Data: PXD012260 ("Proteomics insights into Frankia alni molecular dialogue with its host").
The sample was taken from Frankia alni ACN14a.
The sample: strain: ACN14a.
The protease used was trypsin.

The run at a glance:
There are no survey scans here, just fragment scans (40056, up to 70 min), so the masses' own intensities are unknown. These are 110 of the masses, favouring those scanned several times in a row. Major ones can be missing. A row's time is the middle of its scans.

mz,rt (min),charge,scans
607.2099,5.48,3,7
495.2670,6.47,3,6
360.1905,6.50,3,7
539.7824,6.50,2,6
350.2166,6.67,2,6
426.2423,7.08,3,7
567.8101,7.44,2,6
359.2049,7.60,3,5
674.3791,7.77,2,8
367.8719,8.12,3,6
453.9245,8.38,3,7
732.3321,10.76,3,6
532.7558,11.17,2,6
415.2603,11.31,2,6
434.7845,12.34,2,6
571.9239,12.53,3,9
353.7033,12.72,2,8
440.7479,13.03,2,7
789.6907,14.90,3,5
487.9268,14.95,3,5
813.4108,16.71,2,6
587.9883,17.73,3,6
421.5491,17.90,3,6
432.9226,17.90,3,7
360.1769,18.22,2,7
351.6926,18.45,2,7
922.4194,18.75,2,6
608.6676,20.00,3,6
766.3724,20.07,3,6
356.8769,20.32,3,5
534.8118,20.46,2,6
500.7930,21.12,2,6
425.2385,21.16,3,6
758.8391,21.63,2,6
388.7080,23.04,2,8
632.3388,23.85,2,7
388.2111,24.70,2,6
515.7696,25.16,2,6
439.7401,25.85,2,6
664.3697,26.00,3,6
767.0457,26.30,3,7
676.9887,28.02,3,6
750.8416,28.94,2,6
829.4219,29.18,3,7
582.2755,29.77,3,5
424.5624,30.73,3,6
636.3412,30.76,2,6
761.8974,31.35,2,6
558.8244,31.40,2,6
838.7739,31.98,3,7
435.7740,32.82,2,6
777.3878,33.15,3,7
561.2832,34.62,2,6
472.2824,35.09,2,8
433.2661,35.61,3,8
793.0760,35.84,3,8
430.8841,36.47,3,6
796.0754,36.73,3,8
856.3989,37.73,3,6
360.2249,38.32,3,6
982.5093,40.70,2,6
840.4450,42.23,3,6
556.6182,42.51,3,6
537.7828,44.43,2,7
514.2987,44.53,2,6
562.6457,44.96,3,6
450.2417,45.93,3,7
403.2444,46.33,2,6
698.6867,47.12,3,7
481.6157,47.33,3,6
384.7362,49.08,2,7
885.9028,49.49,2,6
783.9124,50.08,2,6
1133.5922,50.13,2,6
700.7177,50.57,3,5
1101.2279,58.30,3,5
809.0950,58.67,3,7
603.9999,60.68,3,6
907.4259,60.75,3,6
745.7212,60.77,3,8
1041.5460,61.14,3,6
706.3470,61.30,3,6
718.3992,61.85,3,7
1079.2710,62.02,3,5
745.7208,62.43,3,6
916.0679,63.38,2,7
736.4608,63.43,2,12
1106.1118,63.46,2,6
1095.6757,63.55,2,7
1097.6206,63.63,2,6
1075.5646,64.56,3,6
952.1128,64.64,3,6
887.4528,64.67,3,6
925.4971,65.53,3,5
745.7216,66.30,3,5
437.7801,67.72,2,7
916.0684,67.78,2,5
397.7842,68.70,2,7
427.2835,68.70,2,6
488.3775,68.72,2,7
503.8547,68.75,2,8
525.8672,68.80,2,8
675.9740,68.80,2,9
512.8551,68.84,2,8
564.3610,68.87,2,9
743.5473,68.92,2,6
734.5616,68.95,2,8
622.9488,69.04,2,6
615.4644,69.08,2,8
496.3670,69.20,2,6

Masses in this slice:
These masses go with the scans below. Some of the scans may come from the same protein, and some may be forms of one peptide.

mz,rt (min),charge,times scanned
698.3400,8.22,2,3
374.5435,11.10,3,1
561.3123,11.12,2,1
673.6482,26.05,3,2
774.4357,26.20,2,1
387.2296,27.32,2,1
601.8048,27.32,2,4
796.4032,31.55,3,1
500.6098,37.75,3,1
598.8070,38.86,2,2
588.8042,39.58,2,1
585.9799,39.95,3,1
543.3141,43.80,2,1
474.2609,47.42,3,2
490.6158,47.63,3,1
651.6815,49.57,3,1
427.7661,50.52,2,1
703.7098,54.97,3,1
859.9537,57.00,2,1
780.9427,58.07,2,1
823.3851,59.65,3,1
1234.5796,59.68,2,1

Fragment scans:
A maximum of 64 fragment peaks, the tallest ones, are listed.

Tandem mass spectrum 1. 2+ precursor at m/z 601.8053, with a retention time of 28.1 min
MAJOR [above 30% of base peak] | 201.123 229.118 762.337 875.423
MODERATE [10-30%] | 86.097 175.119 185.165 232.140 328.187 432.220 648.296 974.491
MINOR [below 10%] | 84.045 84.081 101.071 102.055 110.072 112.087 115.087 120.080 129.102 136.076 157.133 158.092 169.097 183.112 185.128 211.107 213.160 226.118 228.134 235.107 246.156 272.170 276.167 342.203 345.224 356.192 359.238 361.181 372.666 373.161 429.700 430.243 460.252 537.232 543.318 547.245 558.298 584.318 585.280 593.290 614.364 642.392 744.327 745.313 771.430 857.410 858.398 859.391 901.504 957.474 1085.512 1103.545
Matches: {"VEVLNTDAEGR": 0.99}
Protein: Probable cytosol aminopeptidase (pepA, Q0RCV5)
Peaks accounted for:
175.119,y(1)+
232.140,y(2)+
361.181,y(3)+
432.220,y(4)+
547.245,y(5)+
648.296,y(6)+
762.337,y(7)+
875.423,y(8)+
974.491,y(9)+
229.118,b(2)+
328.187,b(3)+
158.092,y(1)-NH3+
744.327,y(7)-H2O+
745.313,y(7)-NH3+
372.666,y(7)-H2O++
373.161,y(7)-NH3++
857.410,y(8)-H2O+
858.398,y(8)-NH3+
429.700,y(8)-NH3++
1085.512,y(10)-H2O+
211.107,b(2)-H2O+
201.123,a(2)+
593.290,p-NH3++
185.165,int. VL-CO
213.160,int. VL
228.134,int. LN
342.203,int. EVL
84.045,imm. E-H2O
86.097,imm. L/I
102.055,imm. E
112.087,imm. R-NH3

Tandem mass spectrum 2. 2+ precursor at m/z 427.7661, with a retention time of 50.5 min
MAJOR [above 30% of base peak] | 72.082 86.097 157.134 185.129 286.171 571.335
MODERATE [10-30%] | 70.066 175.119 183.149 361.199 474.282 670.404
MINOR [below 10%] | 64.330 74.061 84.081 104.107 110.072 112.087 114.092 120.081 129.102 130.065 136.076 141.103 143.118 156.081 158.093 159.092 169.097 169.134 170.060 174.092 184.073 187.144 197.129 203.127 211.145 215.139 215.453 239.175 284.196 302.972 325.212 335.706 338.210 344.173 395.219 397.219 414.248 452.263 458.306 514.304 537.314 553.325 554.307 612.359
Matches: {"ALVPIWR": 0.99}
Protein: Cobalamin-binding protein (FRAAL5172, Q0RFD4)
Peaks accounted for:
175.119,y(1)+
361.199,y(2)+
474.282,y(3)+
571.335,y(4)+
286.171,y(4)++
670.404,y(5)+
335.706,y(5)++
185.129,b(2)+
284.196,b(3)+
158.093,y(1)-NH3+
344.173,y(2)-NH3+
553.325,y(4)-H2O+
554.307,y(4)-NH3+
157.134,a(2)+
169.134,int. VP-CO
183.149,int. PI-CO
197.129,int. VP
211.145,int. PI
70.066,imm. P
72.082,imm. V
86.097,imm. L/I
112.087,imm. R-NH3
159.092,imm. W

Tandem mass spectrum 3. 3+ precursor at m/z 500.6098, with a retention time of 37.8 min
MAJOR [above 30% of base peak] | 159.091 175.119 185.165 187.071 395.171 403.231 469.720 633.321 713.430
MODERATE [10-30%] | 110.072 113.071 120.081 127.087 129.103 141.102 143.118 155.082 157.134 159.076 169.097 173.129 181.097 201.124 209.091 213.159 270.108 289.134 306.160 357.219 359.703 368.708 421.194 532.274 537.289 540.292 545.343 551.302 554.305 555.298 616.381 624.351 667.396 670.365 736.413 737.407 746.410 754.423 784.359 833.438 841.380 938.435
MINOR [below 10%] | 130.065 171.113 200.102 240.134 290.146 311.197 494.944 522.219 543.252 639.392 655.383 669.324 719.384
Matches: {"QARPTISLTELDR": 0.99}
Protein: AAA family Cell division control ATPase (Partial match) (FRAAL5516, Q0REG1)
Peaks accounted for:
175.119,y(1)+
290.146,y(2)+
403.231,y(3)+
532.274,y(4)+
633.321,y(5)+
746.410,y(6)+
833.438,y(7)+
200.102,b(2)+
554.305,b(5)+
667.396,b(6)+
754.423,b(7)+
736.413,b(7)-H2O+
368.708,b(7)-H2O++
540.292,b(10)-H2O++
639.392,a(6)+

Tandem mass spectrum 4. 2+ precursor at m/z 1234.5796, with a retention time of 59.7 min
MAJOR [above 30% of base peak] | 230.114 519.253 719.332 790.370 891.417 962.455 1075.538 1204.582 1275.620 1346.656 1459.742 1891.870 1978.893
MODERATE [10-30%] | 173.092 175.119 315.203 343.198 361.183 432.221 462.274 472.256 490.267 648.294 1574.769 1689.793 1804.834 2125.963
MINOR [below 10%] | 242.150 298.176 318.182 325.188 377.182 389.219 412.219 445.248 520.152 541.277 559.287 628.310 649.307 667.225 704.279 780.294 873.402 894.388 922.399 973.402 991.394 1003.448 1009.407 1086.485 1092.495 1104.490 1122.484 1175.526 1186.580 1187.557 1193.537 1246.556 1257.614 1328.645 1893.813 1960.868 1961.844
Matches: {"TAGLFSSDDDLAAELATAAESAGER": 0.99}
Protein: Probable cytosol aminopeptidase (pepA, Q0RCV5)
Peaks accounted for:
175.119,y(1)+
361.183,y(3)+
432.221,y(4)+
519.253,y(5)+
648.294,y(6)+
719.332,y(7)+
790.370,y(8)+
891.417,y(9)+
962.455,y(10)+
1075.538,y(11)+
1204.582,y(12)+
1275.620,y(13)+
1346.656,y(14)+
1459.742,y(15)+
1574.769,y(16)+
1689.793,y(17)+
1804.834,y(18)+
1891.870,y(19)+
1978.893,y(20)+
2125.963,y(21)+
173.092,b(2)+
230.114,b(3)+
343.198,b(4)+
490.267,b(5)+
894.388,b(9)+
1009.407,b(10)+
1193.537,b(12)+
873.402,y(9)-H2O+
1186.580,y(12)-H2O+
1187.557,y(12)-NH3+
1257.614,y(13)-H2O+
1328.645,y(14)-H2O+
1960.868,y(20)-H2O+
1961.844,y(20)-NH3+
325.188,b(4)-H2O+
472.256,b(5)-H2O+
559.287,b(6)-H2O+
991.394,b(10)-H2O+
1104.490,b(11)-H2O+
1175.526,b(12)-H2O+
1246.556,b(13)-H2O+
315.203,a(4)+
462.274,a(5)+
242.150,int. AGL
318.182,int. GLF
389.219,int. AGLF

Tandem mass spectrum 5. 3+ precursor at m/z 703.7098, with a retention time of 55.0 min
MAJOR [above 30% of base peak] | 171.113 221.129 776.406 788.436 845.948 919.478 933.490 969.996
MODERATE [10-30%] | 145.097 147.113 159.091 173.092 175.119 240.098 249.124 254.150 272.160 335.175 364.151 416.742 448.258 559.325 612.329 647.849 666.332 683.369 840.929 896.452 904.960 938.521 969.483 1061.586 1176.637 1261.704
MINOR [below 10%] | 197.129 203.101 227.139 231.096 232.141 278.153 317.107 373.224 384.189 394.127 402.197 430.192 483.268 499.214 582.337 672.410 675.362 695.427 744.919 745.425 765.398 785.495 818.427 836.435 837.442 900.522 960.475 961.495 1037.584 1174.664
Matches: {"GITFDSGGLSLKPAVSMIGMK": 0.99}
Protein: Probable cytosol aminopeptidase (pepA, Q0RCV5)
Peaks accounted for:
147.113,y(1)+
278.153,y(2)+
335.175,y(3)+
448.258,y(4)+
666.332,y(6)+
765.398,y(7)+
836.435,y(8)+
933.490,y(9)+
1061.586,y(10)+
1174.664,y(11)+
1261.704,y(12)+
744.919,y(15)++
788.436,y(16)++
845.948,y(17)++
919.478,y(18)++
969.996,y(19)++
171.113,b(2)+
272.160,b(3)+
1176.637,b(12)+
818.427,y(8)-H2O+
837.442,y(17)-NH3++
961.495,y(19)-NH3++
254.150,b(3)-H2O+
221.129,int. TF-CO
249.124,int. TF
317.107,int. DSGG
364.151,int. TFD
745.425,y(15)++ isotope

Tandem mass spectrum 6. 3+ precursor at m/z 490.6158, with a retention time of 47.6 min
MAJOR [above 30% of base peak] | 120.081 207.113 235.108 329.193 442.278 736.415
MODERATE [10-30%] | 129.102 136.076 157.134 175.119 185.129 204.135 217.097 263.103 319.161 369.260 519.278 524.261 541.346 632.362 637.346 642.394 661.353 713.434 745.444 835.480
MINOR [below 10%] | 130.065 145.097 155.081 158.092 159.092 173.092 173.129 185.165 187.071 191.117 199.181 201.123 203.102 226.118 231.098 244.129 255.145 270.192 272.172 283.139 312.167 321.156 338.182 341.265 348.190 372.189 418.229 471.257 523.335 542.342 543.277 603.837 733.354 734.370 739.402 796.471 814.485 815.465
Matches: {"IATEAGLTATVLGPR": 0.99}
Protein: Probable cytosol aminopeptidase (pepA, Q0RCV5)
Peaks accounted for:
175.119,y(1)+
272.172,y(2)+
329.193,y(3)+
442.278,y(4)+
541.346,y(5)+
642.394,y(6)+
713.434,y(7)+
814.485,y(8)+
185.129,b(2)+
543.277,b(6)+
158.092,y(1)-NH3+
255.145,y(2)-NH3+
312.167,y(3)-NH3+
796.471,y(8)-H2O+
739.402,b(8)-H2O+
157.134,a(2)+

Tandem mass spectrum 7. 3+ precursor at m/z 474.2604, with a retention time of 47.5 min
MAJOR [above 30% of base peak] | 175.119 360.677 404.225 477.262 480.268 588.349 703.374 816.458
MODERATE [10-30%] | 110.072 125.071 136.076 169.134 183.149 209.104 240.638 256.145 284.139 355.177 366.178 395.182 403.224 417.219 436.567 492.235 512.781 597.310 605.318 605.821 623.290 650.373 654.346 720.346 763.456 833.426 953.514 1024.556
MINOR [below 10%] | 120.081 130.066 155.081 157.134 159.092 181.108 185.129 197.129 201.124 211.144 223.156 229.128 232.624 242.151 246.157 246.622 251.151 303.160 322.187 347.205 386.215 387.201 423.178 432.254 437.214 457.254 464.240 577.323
Matches: {"LPWAHLDIAGTAR": 0.99}
Protein: Probable cytosol aminopeptidase (pepA, Q0RCV5)
Peaks accounted for:
175.119,y(1)+
246.157,y(2)+
347.205,y(3)+
404.225,y(4)+
588.349,y(6)+
703.374,y(7)+
816.458,y(8)+
953.514,y(9)+
477.262,y(9)++
1024.556,y(10)+
512.781,y(10)++
605.821,y(11)++
654.346,y(12)++
436.567,y(12)+++
211.144,b(2)+
605.318,b(5)+
303.160,b(5)++
833.426,b(7)+
417.219,b(7)++
229.128,y(2)-NH3+
386.215,y(4)-H2O+
387.201,y(4)-NH3+
457.254,y(5)-H2O+
597.310,y(11)-NH3++
183.149,a(2)+
577.323,a(5)+
157.134,int. IA-CO
181.108,int. AH-CO
185.129,int. IA
209.104,int. AH
223.156,int. HL-CO
242.151,int. IAG
251.151,int. HL
256.145,int. PW-CO
284.139,int. PW
322.187,int. AHL
355.177,int. PWA
366.178,int. HLD
395.182,int. WAH
437.214,int. AHLD
492.235,int. PWAH
720.346,int. PWAHLD
110.072,imm. H
159.092,imm. W

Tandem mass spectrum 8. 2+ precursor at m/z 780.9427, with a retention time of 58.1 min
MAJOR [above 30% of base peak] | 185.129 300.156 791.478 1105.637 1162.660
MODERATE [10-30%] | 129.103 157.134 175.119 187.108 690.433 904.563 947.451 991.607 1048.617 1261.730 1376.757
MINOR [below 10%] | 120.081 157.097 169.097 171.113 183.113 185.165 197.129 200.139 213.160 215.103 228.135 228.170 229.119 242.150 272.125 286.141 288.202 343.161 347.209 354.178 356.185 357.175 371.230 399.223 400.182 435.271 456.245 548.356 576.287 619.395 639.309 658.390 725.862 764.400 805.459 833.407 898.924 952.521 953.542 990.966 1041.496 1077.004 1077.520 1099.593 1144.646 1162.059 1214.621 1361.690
Matches: {"ALDVGGGSITAALFLR": 0.99}
Protein: Probable cytosol aminopeptidase (pepA, Q0RCV5)
Peaks accounted for:
175.119,y(1)+
288.202,y(2)+
435.271,y(3)+
548.356,y(4)+
619.395,y(5)+
690.433,y(6)+
791.478,y(7)+
904.563,y(8)+
1048.617,y(10)+
1105.637,y(11)+
1162.660,y(12)+
1261.730,y(13)+
1376.757,y(14)+
185.129,b(2)+
300.156,b(3)+
399.223,b(4)+
456.245,b(5)+
1144.646,y(12)-H2O+
639.309,b(8)-H2O+
157.134,a(2)+
371.230,a(4)+
129.103,int. VG-CO
157.097,int. VG
187.108,int. DV-CO
215.103,int. DV
229.119,int. LD
272.125,int. DVG
120.081,imm. F

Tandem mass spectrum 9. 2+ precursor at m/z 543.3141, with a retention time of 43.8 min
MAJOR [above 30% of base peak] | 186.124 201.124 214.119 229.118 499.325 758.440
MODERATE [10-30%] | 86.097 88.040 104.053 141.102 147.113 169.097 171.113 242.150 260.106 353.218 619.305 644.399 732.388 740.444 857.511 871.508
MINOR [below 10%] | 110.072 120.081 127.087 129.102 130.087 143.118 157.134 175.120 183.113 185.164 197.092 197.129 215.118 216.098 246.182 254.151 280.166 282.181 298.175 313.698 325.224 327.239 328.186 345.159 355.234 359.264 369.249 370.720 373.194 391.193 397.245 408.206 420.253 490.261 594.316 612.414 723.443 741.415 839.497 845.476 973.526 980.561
Matches: {"DLVNTPSLVK": 0.99}
Protein: Probable cytosol aminopeptidase (pepA, Q0RCV5)
Peaks accounted for:
147.113,y(1)+
246.182,y(2)+
359.264,y(3)+
644.399,y(6)+
758.440,y(7)+
857.511,y(8)+
229.118,b(2)+
328.186,b(3)+
129.102,y(1)-H2O+
130.087,y(1)-NH3+
313.698,y(6)-H2O++
741.415,y(7)-NH3+
370.720,y(7)-H2O++
839.497,y(8)-H2O+
420.253,y(8)-H2O++
88.040,a(1)+
201.124,a(2)+
186.124,int. VN-CO
214.119,int. VN
216.098,int. NT
280.166,int. PSL-H2O
298.175,int. PSL
397.245,int. PSLV
86.097,imm. L/I

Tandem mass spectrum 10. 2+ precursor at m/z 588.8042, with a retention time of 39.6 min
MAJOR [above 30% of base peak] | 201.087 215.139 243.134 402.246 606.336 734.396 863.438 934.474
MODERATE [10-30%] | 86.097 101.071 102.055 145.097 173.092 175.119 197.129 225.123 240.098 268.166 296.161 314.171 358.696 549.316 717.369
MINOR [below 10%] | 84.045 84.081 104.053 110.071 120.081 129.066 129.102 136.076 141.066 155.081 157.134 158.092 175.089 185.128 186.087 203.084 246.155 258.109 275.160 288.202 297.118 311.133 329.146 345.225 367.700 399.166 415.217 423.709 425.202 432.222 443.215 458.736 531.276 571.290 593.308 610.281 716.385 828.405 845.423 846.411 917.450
Matches: {"ELAEQGFGGLR": 0.99}
Protein: Probable cytosol aminopeptidase (pepA, Q0RCV5)
Peaks accounted for:
175.119,y(1)+
288.202,y(2)+
345.225,y(3)+
402.246,y(4)+
549.316,y(5)+
275.160,y(5)++
606.336,y(6)+
734.396,y(7)+
367.700,y(7)++
863.438,y(8)+
432.222,y(8)++
934.474,y(9)+
243.134,b(2)+
314.171,b(3)+
443.215,b(4)+
158.092,y(1)-NH3+
717.369,y(7)-NH3+
845.423,y(8)-H2O+
846.411,y(8)-NH3+
423.709,y(8)-NH3++
917.450,y(9)-NH3+
458.736,y(9)-H2O++
225.123,b(2)-H2O+
296.161,b(3)-H2O+
425.202,b(4)-H2O+
610.281,b(6)-H2O+
102.055,a(1)+
215.139,a(2)+
415.217,a(4)+
157.134,int. LA-CO
173.092,int. AE-CO
185.128,int. LA
186.087,int. QG
201.087,int. AE
240.098,int. EQ-H2O
258.109,int. EQ
311.133,int. AEQ-H2O
329.146,int. AEQ
84.045,imm. E-H2O
86.097,imm. L/I
101.071,imm. Q
120.081,imm. F

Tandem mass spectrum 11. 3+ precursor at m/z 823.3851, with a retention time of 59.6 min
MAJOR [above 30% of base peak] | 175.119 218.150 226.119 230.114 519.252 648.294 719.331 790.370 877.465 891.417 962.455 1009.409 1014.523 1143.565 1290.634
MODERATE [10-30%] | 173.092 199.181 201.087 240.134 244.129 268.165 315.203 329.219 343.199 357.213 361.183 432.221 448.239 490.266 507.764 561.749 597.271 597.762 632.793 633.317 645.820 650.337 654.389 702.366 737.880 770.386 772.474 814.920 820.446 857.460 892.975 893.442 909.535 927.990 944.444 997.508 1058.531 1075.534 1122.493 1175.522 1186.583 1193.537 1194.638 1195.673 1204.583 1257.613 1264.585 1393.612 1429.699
Same neutral mass as scan 4, in a different charge state and at about the same time. Shared peaks include scan 4's y(5)+, y(6)+, y(7)+, y(8)+, y(9)+, y(10)+, y(11)+ and y(12)+.
Matches: {"TAGLFSSDDDLAAELATAAESAGER": 0.99}
Protein: Probable cytosol aminopeptidase (pepA, Q0RCV5)
Peaks accounted for:
175.119,y(1)+
361.183,y(3)+
432.221,y(4)+
519.252,y(5)+
648.294,y(6)+
719.331,y(7)+
790.370,y(8)+
891.417,y(9)+
962.455,y(10)+
1075.534,y(11)+
1204.583,y(12)+
173.092,b(2)+
230.114,b(3)+
343.199,b(4)+
490.266,b(5)+
1009.409,b(10)+
1122.493,b(11)+
1193.537,b(12)+
1393.612,b(14)+
944.444,y(10)-H2O+
1257.613,y(13)-H2O+
1175.522,b(12)-H2O+
315.203,a(4)+
201.087,int. AE
226.119,int. ATA-H2O
244.129,int. ATA
357.213,int. LATA

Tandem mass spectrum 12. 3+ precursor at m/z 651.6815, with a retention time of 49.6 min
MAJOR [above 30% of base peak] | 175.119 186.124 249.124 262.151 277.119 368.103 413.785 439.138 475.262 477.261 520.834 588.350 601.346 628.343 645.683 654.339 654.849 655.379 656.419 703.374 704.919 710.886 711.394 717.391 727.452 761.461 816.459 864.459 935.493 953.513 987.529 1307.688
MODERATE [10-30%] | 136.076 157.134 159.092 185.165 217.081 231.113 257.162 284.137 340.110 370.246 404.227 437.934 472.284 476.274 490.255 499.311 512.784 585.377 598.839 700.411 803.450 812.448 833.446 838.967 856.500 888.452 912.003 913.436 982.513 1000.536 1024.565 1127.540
Compared with scan 7, the neutral mass is about 532.26 Da heavier. The peaks in common include scan 7's y(6)+, y(7)+, y(8)+, y(9)+, y(9)++, y(10)+, y(10)++ and y(12)++.
Matches: {"EFAGKLPWAHLDIAGTAR": 0.99}
Protein: Probable cytosol aminopeptidase (pepA, Q0RCV5)
Peaks accounted for:
175.119,y(1)+
404.227,y(4)+
475.262,y(5)+
588.350,y(6)+
703.374,y(7)+
816.459,y(8)+
953.513,y(9)+
477.261,y(9)++
1024.565,y(10)+
512.784,y(10)++
1307.688,y(12)+
654.339,y(12)++
710.886,y(13)++
803.450,y(15)++
838.967,y(16)++
277.119,b(2)+
1000.536,b(9)+
628.343,b(6)-H2O+
982.513,b(9)-H2O+
249.124,a(2)+
645.683,p-H2O+++
186.124,int. GK
257.162,int. AGK
370.246,int. AGKL
159.092,imm. W
711.394,y(13)++ isotope

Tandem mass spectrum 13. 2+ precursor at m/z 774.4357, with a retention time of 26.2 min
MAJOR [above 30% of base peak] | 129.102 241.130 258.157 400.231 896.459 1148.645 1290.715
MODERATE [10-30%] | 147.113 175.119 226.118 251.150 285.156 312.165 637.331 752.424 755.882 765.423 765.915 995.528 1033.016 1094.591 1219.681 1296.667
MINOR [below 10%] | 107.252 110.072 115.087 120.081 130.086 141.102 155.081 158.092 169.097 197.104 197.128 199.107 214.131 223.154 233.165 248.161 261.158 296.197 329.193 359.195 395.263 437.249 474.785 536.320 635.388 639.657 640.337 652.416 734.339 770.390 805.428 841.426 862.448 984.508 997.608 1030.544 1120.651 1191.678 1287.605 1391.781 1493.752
Matches: {"TRPVVVPGAAAEAPGR": 0.99}
Protein: Probable cytosol aminopeptidase (pepA, Q0RCV5)
Peaks accounted for:
175.119,y(1)+
329.193,y(3)+
400.231,y(4)+
896.459,y(10)+
995.528,y(11)+
1094.591,y(12)+
1290.715,y(14)+
258.157,b(2)+
652.416,b(6)+
474.785,b(10)++
1148.645,b(12)+
1219.681,b(13)+
158.092,y(1)-NH3+
214.131,y(2)-H2O+
312.165,y(3)-NH3+
241.130,b(2)-NH3+
437.249,b(4)-NH3+
536.320,b(5)-NH3+
635.388,b(6)-NH3+
1120.651,a(12)+
1191.678,a(13)+
141.102,int. AP-CO
155.081,int. PG
169.097,int. AP
197.128,int. PV
226.118,int. PGA
296.197,int. PVV
395.263,int. PVVV

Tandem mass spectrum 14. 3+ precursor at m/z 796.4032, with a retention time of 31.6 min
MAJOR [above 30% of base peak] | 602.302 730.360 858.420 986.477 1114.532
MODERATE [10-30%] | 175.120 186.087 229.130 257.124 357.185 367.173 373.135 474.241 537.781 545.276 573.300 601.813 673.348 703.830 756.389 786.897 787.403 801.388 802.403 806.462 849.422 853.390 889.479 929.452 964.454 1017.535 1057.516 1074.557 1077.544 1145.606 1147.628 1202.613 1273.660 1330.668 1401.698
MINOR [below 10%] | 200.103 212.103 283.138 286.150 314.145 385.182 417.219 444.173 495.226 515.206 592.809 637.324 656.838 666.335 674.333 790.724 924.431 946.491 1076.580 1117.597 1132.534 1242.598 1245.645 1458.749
Matches: {"LVRIEYDGAGAGAGAGAGAGAGAGGGGAR": 0.90}
Protein: Probable cytosol aminopeptidase (pepA, Q0RCV5)
Peaks accounted for:
175.120,y(1)+
417.219,y(5)+
474.241,y(6)+
545.276,y(7)+
602.302,y(8)+
673.348,y(9)+
730.360,y(10)+
801.388,y(11)+
858.420,y(12)+
929.452,y(13)+
986.477,y(14)+
1057.516,y(15)+
1114.532,y(16)+
1242.598,y(18)+
889.479,b(7)+
946.491,b(8)+
1017.535,b(9)+
1074.557,b(10)+
537.781,b(10)++
1145.606,b(11)+
573.300,b(11)++
1202.613,b(12)+
601.813,b(12)++
1273.660,b(13)+
637.324,b(13)++
1330.668,b(14)+
1401.698,b(15)+
1458.749,b(16)+
229.130,y(2)-NH3+
286.150,y(3)-NH3+
592.809,b(12)-H2O++
656.838,b(14)-H2O++
756.389,b(17)-H2O++
849.422,b(20)-NH3++
1117.597,a(11)+
790.724,p-NH3+++
186.087,int. GAG
200.103,int. AGA
257.124,int. GAGA

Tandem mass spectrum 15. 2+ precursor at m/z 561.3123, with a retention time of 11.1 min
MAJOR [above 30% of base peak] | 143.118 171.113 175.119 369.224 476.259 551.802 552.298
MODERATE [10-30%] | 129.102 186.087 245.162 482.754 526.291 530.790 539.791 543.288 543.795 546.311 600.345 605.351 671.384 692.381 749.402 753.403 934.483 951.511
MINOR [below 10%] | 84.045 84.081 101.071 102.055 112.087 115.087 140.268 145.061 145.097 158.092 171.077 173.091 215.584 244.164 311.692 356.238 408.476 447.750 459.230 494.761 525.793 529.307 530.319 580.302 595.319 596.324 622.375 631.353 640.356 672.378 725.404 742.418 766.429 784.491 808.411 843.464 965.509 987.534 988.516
Matches: {"AVGQGSPRPPR": 0.99}
Protein: Probable cytosol aminopeptidase (pepA, Q0RCV5)
Peaks accounted for:
175.119,y(1)+
369.224,y(3)+
622.375,y(5)+
311.692,y(5)++
766.429,y(7)+
447.750,y(8)++
951.511,y(9)+
476.259,y(9)++
525.793,y(10)++
171.113,b(2)+
753.403,b(8)+
158.092,y(1)-NH3+
605.351,y(5)-NH3+
692.381,y(6)-NH3+
749.402,y(7)-NH3+
934.483,y(9)-NH3+
143.118,a(2)+
725.404,a(8)+
552.298,p-H2O++
145.061,int. GS
186.087,int. GQ
84.045,imm. Q-NH3
101.071,imm. Q
112.087,imm. R-NH3

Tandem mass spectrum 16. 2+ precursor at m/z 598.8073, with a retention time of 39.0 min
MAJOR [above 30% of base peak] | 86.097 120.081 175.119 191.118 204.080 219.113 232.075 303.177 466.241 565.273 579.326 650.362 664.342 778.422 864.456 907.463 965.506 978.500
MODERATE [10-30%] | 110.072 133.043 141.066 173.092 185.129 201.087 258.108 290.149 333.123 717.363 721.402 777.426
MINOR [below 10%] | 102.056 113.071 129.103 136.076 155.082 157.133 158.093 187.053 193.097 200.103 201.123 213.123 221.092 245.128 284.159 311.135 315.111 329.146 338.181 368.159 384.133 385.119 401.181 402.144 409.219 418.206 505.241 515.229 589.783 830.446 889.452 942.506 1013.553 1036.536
Matches: {"AFAEGAALGAYR": 0.99}
Protein: Probable cytosol aminopeptidase (pepA, Q0RCV5)
Peaks accounted for:
175.119,y(1)+
338.181,y(2)+
409.219,y(3)+
466.241,y(4)+
579.326,y(5)+
650.362,y(6)+
721.402,y(7)+
778.422,y(8)+
907.463,y(9)+
978.500,y(10)+
219.113,b(2)+
290.149,b(3)+
158.093,y(1)-NH3+
889.452,y(9)-H2O+
401.181,b(4)-H2O+
191.118,a(2)+
157.133,int. AL-CO
173.092,int. AE-CO
185.129,int. AL
200.103,int. GAA
201.087,int. AE
258.108,int. AEG
329.146,int. AEGA
86.097,imm. L/I
102.056,imm. E
120.081,imm. F
136.076,imm. Y
Likely interfering peptide: C(cam)ATSLVFDGAR [z=2] - b(2)+ 232.075, y(3)+ 303.177, b(3)+ 333.123, y(4)+ 418.206, y(5)+ 565.273, y(6)+ 664.342, y(7)+ 777.426, y(8)+ 864.456, y(9)+ 965.506, y(10)+ 1036.536

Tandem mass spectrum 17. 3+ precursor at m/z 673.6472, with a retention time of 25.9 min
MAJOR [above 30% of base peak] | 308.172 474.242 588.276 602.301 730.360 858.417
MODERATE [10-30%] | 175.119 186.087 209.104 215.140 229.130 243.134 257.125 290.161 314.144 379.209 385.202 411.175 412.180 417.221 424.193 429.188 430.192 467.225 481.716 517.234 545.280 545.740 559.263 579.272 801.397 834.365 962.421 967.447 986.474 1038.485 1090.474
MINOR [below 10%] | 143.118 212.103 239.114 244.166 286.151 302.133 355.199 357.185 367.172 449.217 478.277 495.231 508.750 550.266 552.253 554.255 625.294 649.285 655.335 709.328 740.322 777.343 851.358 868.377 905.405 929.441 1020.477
Compared with scan 14, this peptide measures about 368.27 Da lighter. Shared peaks include scan 14's y(5)+, y(6)+, y(7)+, y(8)+, y(10)+, y(11)+, y(12)+ and y(14)+. Moved by the same mass: scan 14's b(11)+ to 777.343 (b(8)+ here), b(13)+ to 905.405 (b(10)+ here), b(14)+ to 962.421 (b(11)+ here), b(16)+ to 1090.474 (b(13)+ here).
Matches: {"IEYDGAGAGAGAGAGAGAGAGGGGAR": 0.99}
Protein: Probable cytosol aminopeptidase (pepA, Q0RCV5)
Peaks accounted for:
175.119,y(1)+
417.221,y(5)+
474.242,y(6)+
545.280,y(7)+
602.301,y(8)+
730.360,y(10)+
801.397,y(11)+
858.417,y(12)+
986.474,y(14)+
243.134,b(2)+
649.285,b(6)+
777.343,b(8)+
834.365,b(9)+
905.405,b(10)+
962.421,b(11)+
1090.474,b(13)+
229.130,y(2)-NH3+
286.151,y(3)-NH3+
215.140,a(2)+
186.087,int. GAG
257.125,int. GAGA

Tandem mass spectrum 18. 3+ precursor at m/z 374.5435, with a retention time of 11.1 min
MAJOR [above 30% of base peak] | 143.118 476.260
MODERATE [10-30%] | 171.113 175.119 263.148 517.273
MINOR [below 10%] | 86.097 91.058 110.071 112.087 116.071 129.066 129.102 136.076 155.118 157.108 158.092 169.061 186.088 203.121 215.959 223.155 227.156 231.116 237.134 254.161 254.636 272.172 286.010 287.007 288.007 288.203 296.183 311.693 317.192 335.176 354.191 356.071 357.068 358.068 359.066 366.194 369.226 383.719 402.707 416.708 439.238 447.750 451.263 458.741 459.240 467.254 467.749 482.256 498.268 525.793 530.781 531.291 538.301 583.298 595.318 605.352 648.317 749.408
Same neutral mass as scan 15, in a different charge state and at about the same time. The peaks in common include that scan's b(2)+, y(1)+, y(3)+, y(5)++, y(8)++, y(9)++ and y(10)++.
Matches: {"AVGQGSPRPPR": 0.99}
Protein: Probable cytosol aminopeptidase (pepA, Q0RCV5)
Peaks accounted for:
175.119,y(1)+
272.172,y(2)+
369.226,y(3)+
311.693,y(5)++
383.719,y(7)++
447.750,y(8)++
476.260,y(9)++
525.793,y(10)++
171.113,b(2)+
157.108,y(1)-H2O+
158.092,y(1)-NH3+
254.161,y(2)-H2O+
605.352,y(5)-NH3+
749.408,y(7)-NH3+
439.238,y(8)-NH3++
467.254,y(9)-H2O++
467.749,y(9)-NH3++
143.118,a(2)+
186.088,int. GQ
112.087,imm. R-NH3

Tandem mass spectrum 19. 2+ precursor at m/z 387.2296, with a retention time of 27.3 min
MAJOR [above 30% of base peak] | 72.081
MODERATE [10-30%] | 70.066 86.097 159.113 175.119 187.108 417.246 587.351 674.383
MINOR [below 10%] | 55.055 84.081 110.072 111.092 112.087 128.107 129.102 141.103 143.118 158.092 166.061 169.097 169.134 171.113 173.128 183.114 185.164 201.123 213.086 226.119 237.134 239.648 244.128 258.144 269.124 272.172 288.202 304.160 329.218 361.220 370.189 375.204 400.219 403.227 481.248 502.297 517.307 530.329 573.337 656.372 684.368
Matches: {"VSGLLER": 0.99}
Protein: Probable cytosol aminopeptidase (pepA, Q0RCV5)
Peaks accounted for:
175.119,y(1)+
304.160,y(2)+
417.246,y(3)+
530.329,y(4)+
587.351,y(5)+
674.383,y(6)+
187.108,b(2)+
244.128,b(3)+
158.092,y(1)-NH3+
400.219,y(3)-NH3+
656.372,y(6)-H2O+
169.097,b(2)-H2O+
226.119,b(3)-H2O+
159.113,a(2)+
143.118,int. GL-CO
171.113,int. GL
258.144,int. SGL
72.081,imm. V
86.097,imm. L/I
112.087,imm. R-NH3

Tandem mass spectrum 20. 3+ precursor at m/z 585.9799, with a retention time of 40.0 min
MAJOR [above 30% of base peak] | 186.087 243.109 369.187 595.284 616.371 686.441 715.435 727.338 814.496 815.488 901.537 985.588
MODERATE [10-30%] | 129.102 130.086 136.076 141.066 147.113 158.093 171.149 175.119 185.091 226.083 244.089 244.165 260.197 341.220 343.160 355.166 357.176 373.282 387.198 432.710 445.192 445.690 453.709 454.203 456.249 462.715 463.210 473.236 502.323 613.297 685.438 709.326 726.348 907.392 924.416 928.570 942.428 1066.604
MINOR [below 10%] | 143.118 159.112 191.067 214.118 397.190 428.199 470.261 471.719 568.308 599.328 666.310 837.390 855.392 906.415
Matches: {"ETRPENQSVVNELLK": 0.99}
Protein: AAA family Cell division control ATPase (Partial match) (FRAAL5516, Q0REG1)
Peaks accounted for:
147.113,y(1)+
260.197,y(2)+
373.282,y(3)+
502.323,y(4)+
616.371,y(5)+
715.435,y(6)+
814.496,y(7)+
901.537,y(8)+
387.198,b(3)+
613.297,b(5)+
727.338,b(6)+
855.392,b(7)+
428.199,b(7)++
942.428,b(8)+
471.719,b(8)++
129.102,y(1)-H2O+
130.086,y(1)-NH3+
369.187,b(3)-H2O+
595.284,b(5)-H2O+
709.326,b(6)-H2O+
355.166,b(6)-H2O++
837.390,b(7)-H2O+
924.416,b(8)-H2O+
462.715,b(8)-H2O++
463.210,b(8)-NH3++
214.118,int. VN
243.109,int. NQ
343.160,int. VNE
357.176,int. NEL
456.249,int. VNEL
470.261,int. NELL

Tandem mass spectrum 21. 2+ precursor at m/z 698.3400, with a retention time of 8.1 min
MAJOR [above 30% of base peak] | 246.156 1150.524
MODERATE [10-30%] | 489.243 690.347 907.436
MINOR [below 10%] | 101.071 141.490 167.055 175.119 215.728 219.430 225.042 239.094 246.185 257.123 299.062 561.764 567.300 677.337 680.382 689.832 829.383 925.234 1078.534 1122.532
Matches: {"AGQPGRPAGDGADAR": 0.90}
Protein: Probable cytosol aminopeptidase (pepA, Q0RCV5)
Peaks accounted for:
175.119,y(1)+
246.156,y(2)+
489.243,y(5)+
829.383,y(9)+
257.123,b(3)+
567.300,b(6)+
907.436,b(10)+
1150.524,b(13)+
1122.532,y(12)-NH3+
561.764,y(12)-NH3++
101.071,a(2)+
689.832,p-NH3++

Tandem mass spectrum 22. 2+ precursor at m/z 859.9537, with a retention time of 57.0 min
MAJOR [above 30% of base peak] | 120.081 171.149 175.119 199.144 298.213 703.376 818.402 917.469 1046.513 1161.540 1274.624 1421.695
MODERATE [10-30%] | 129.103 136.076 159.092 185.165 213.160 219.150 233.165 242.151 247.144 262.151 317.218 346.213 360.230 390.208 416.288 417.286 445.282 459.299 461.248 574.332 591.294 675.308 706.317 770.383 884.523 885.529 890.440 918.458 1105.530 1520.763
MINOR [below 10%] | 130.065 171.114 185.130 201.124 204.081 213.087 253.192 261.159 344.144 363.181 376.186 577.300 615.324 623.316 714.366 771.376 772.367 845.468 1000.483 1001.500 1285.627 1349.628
Matches: {"VVVFIDEVDEIAQSR": 0.99}
Protein: AAA family Cell division control ATPase (Partial match) (FRAAL5516, Q0REG1)
Peaks accounted for:
175.119,y(1)+
262.151,y(2)+
390.208,y(3)+
461.248,y(4)+
574.332,y(5)+
703.376,y(6)+
818.402,y(7)+
917.469,y(8)+
1046.513,y(9)+
1161.540,y(10)+
1274.624,y(11)+
1421.695,y(12)+
1520.763,y(13)+
199.144,b(2)+
298.213,b(3)+
445.282,b(4)+
171.149,a(2)+
417.286,a(4)+
185.130,int. IA
219.150,int. VF-CO
233.165,int. FI-CO
247.144,int. VF
261.159,int. FI
344.144,int. DEV
346.213,int. VVF
360.230,int. VFI
376.186,int. FID
459.299,int. VVFI
120.081,imm. F

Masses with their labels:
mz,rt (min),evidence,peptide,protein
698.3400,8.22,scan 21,AGQPGRPAGDGADAR,pepA
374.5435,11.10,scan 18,AVGQGSPRPPR,pepA
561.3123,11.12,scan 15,AVGQGSPRPPR,pepA
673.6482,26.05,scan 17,IEYDGAGAGAGAGAGAGAGAGGGGAR,pepA
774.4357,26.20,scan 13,TRPVVVPGAAAEAPGR,pepA
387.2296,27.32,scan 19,VSGLLER,pepA
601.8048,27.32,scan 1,VEVLNTDAEGR,pepA
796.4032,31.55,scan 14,LVRIEYDGAGAGAGAGAGAGAGAGGGGAR,pepA
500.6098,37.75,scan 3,QARPTISLTELDR,AAA family Cell division control ATPase (Partial match) (Q0REG1)
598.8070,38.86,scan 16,AFAEGAALGAYR,pepA
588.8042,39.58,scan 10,ELAEQGFGGLR,pepA
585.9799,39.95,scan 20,ETRPENQSVVNELLK,AAA family Cell division control ATPase (Partial match) (Q0REG1)
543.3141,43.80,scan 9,DLVNTPSLVK,pepA
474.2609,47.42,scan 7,LPWAHLDIAGTAR,pepA
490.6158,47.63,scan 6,IATEAGLTATVLGPR,pepA
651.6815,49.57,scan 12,EFAGKLPWAHLDIAGTAR,pepA
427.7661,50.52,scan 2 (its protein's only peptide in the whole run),ALVPIWR,Cobalamin-binding protein (Q0RFD4) (rests on one peptide)
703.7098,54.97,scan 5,GITFDSGGLSLKPAVSMIGMK,pepA
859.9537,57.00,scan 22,VVVFIDEVDEIAQSR,AAA family Cell division control ATPase (Partial match) (Q0REG1)
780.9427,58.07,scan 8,ALDVGGGSITAALFLR,pepA
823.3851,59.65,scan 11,TAGLFSSDDDLAAELATAAESAGER,pepA
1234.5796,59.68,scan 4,TAGLFSSDDDLAAELATAAESAGER,pepA

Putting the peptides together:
- Scans 1, 4, 5, 6, 7, 8, 9, 10, 11, 12, 13, 14, 15, 16, 17, 18, 19 and 21: 16 peptides of Probable cytosol aminopeptidase (pepA, Q0RCV5). These scans cover residues 144-193, 277-286, 298-363, 371-391, 446-456, 493-517 and 544-577 of its 619 residues.
- Scans 3, 20 and 22: 3 peptides of AAA family Cell division control ATPase (Partial match) (FRAAL5516, Q0REG1). These scans cover residues 260-289 and 424-436 of its 447 residues.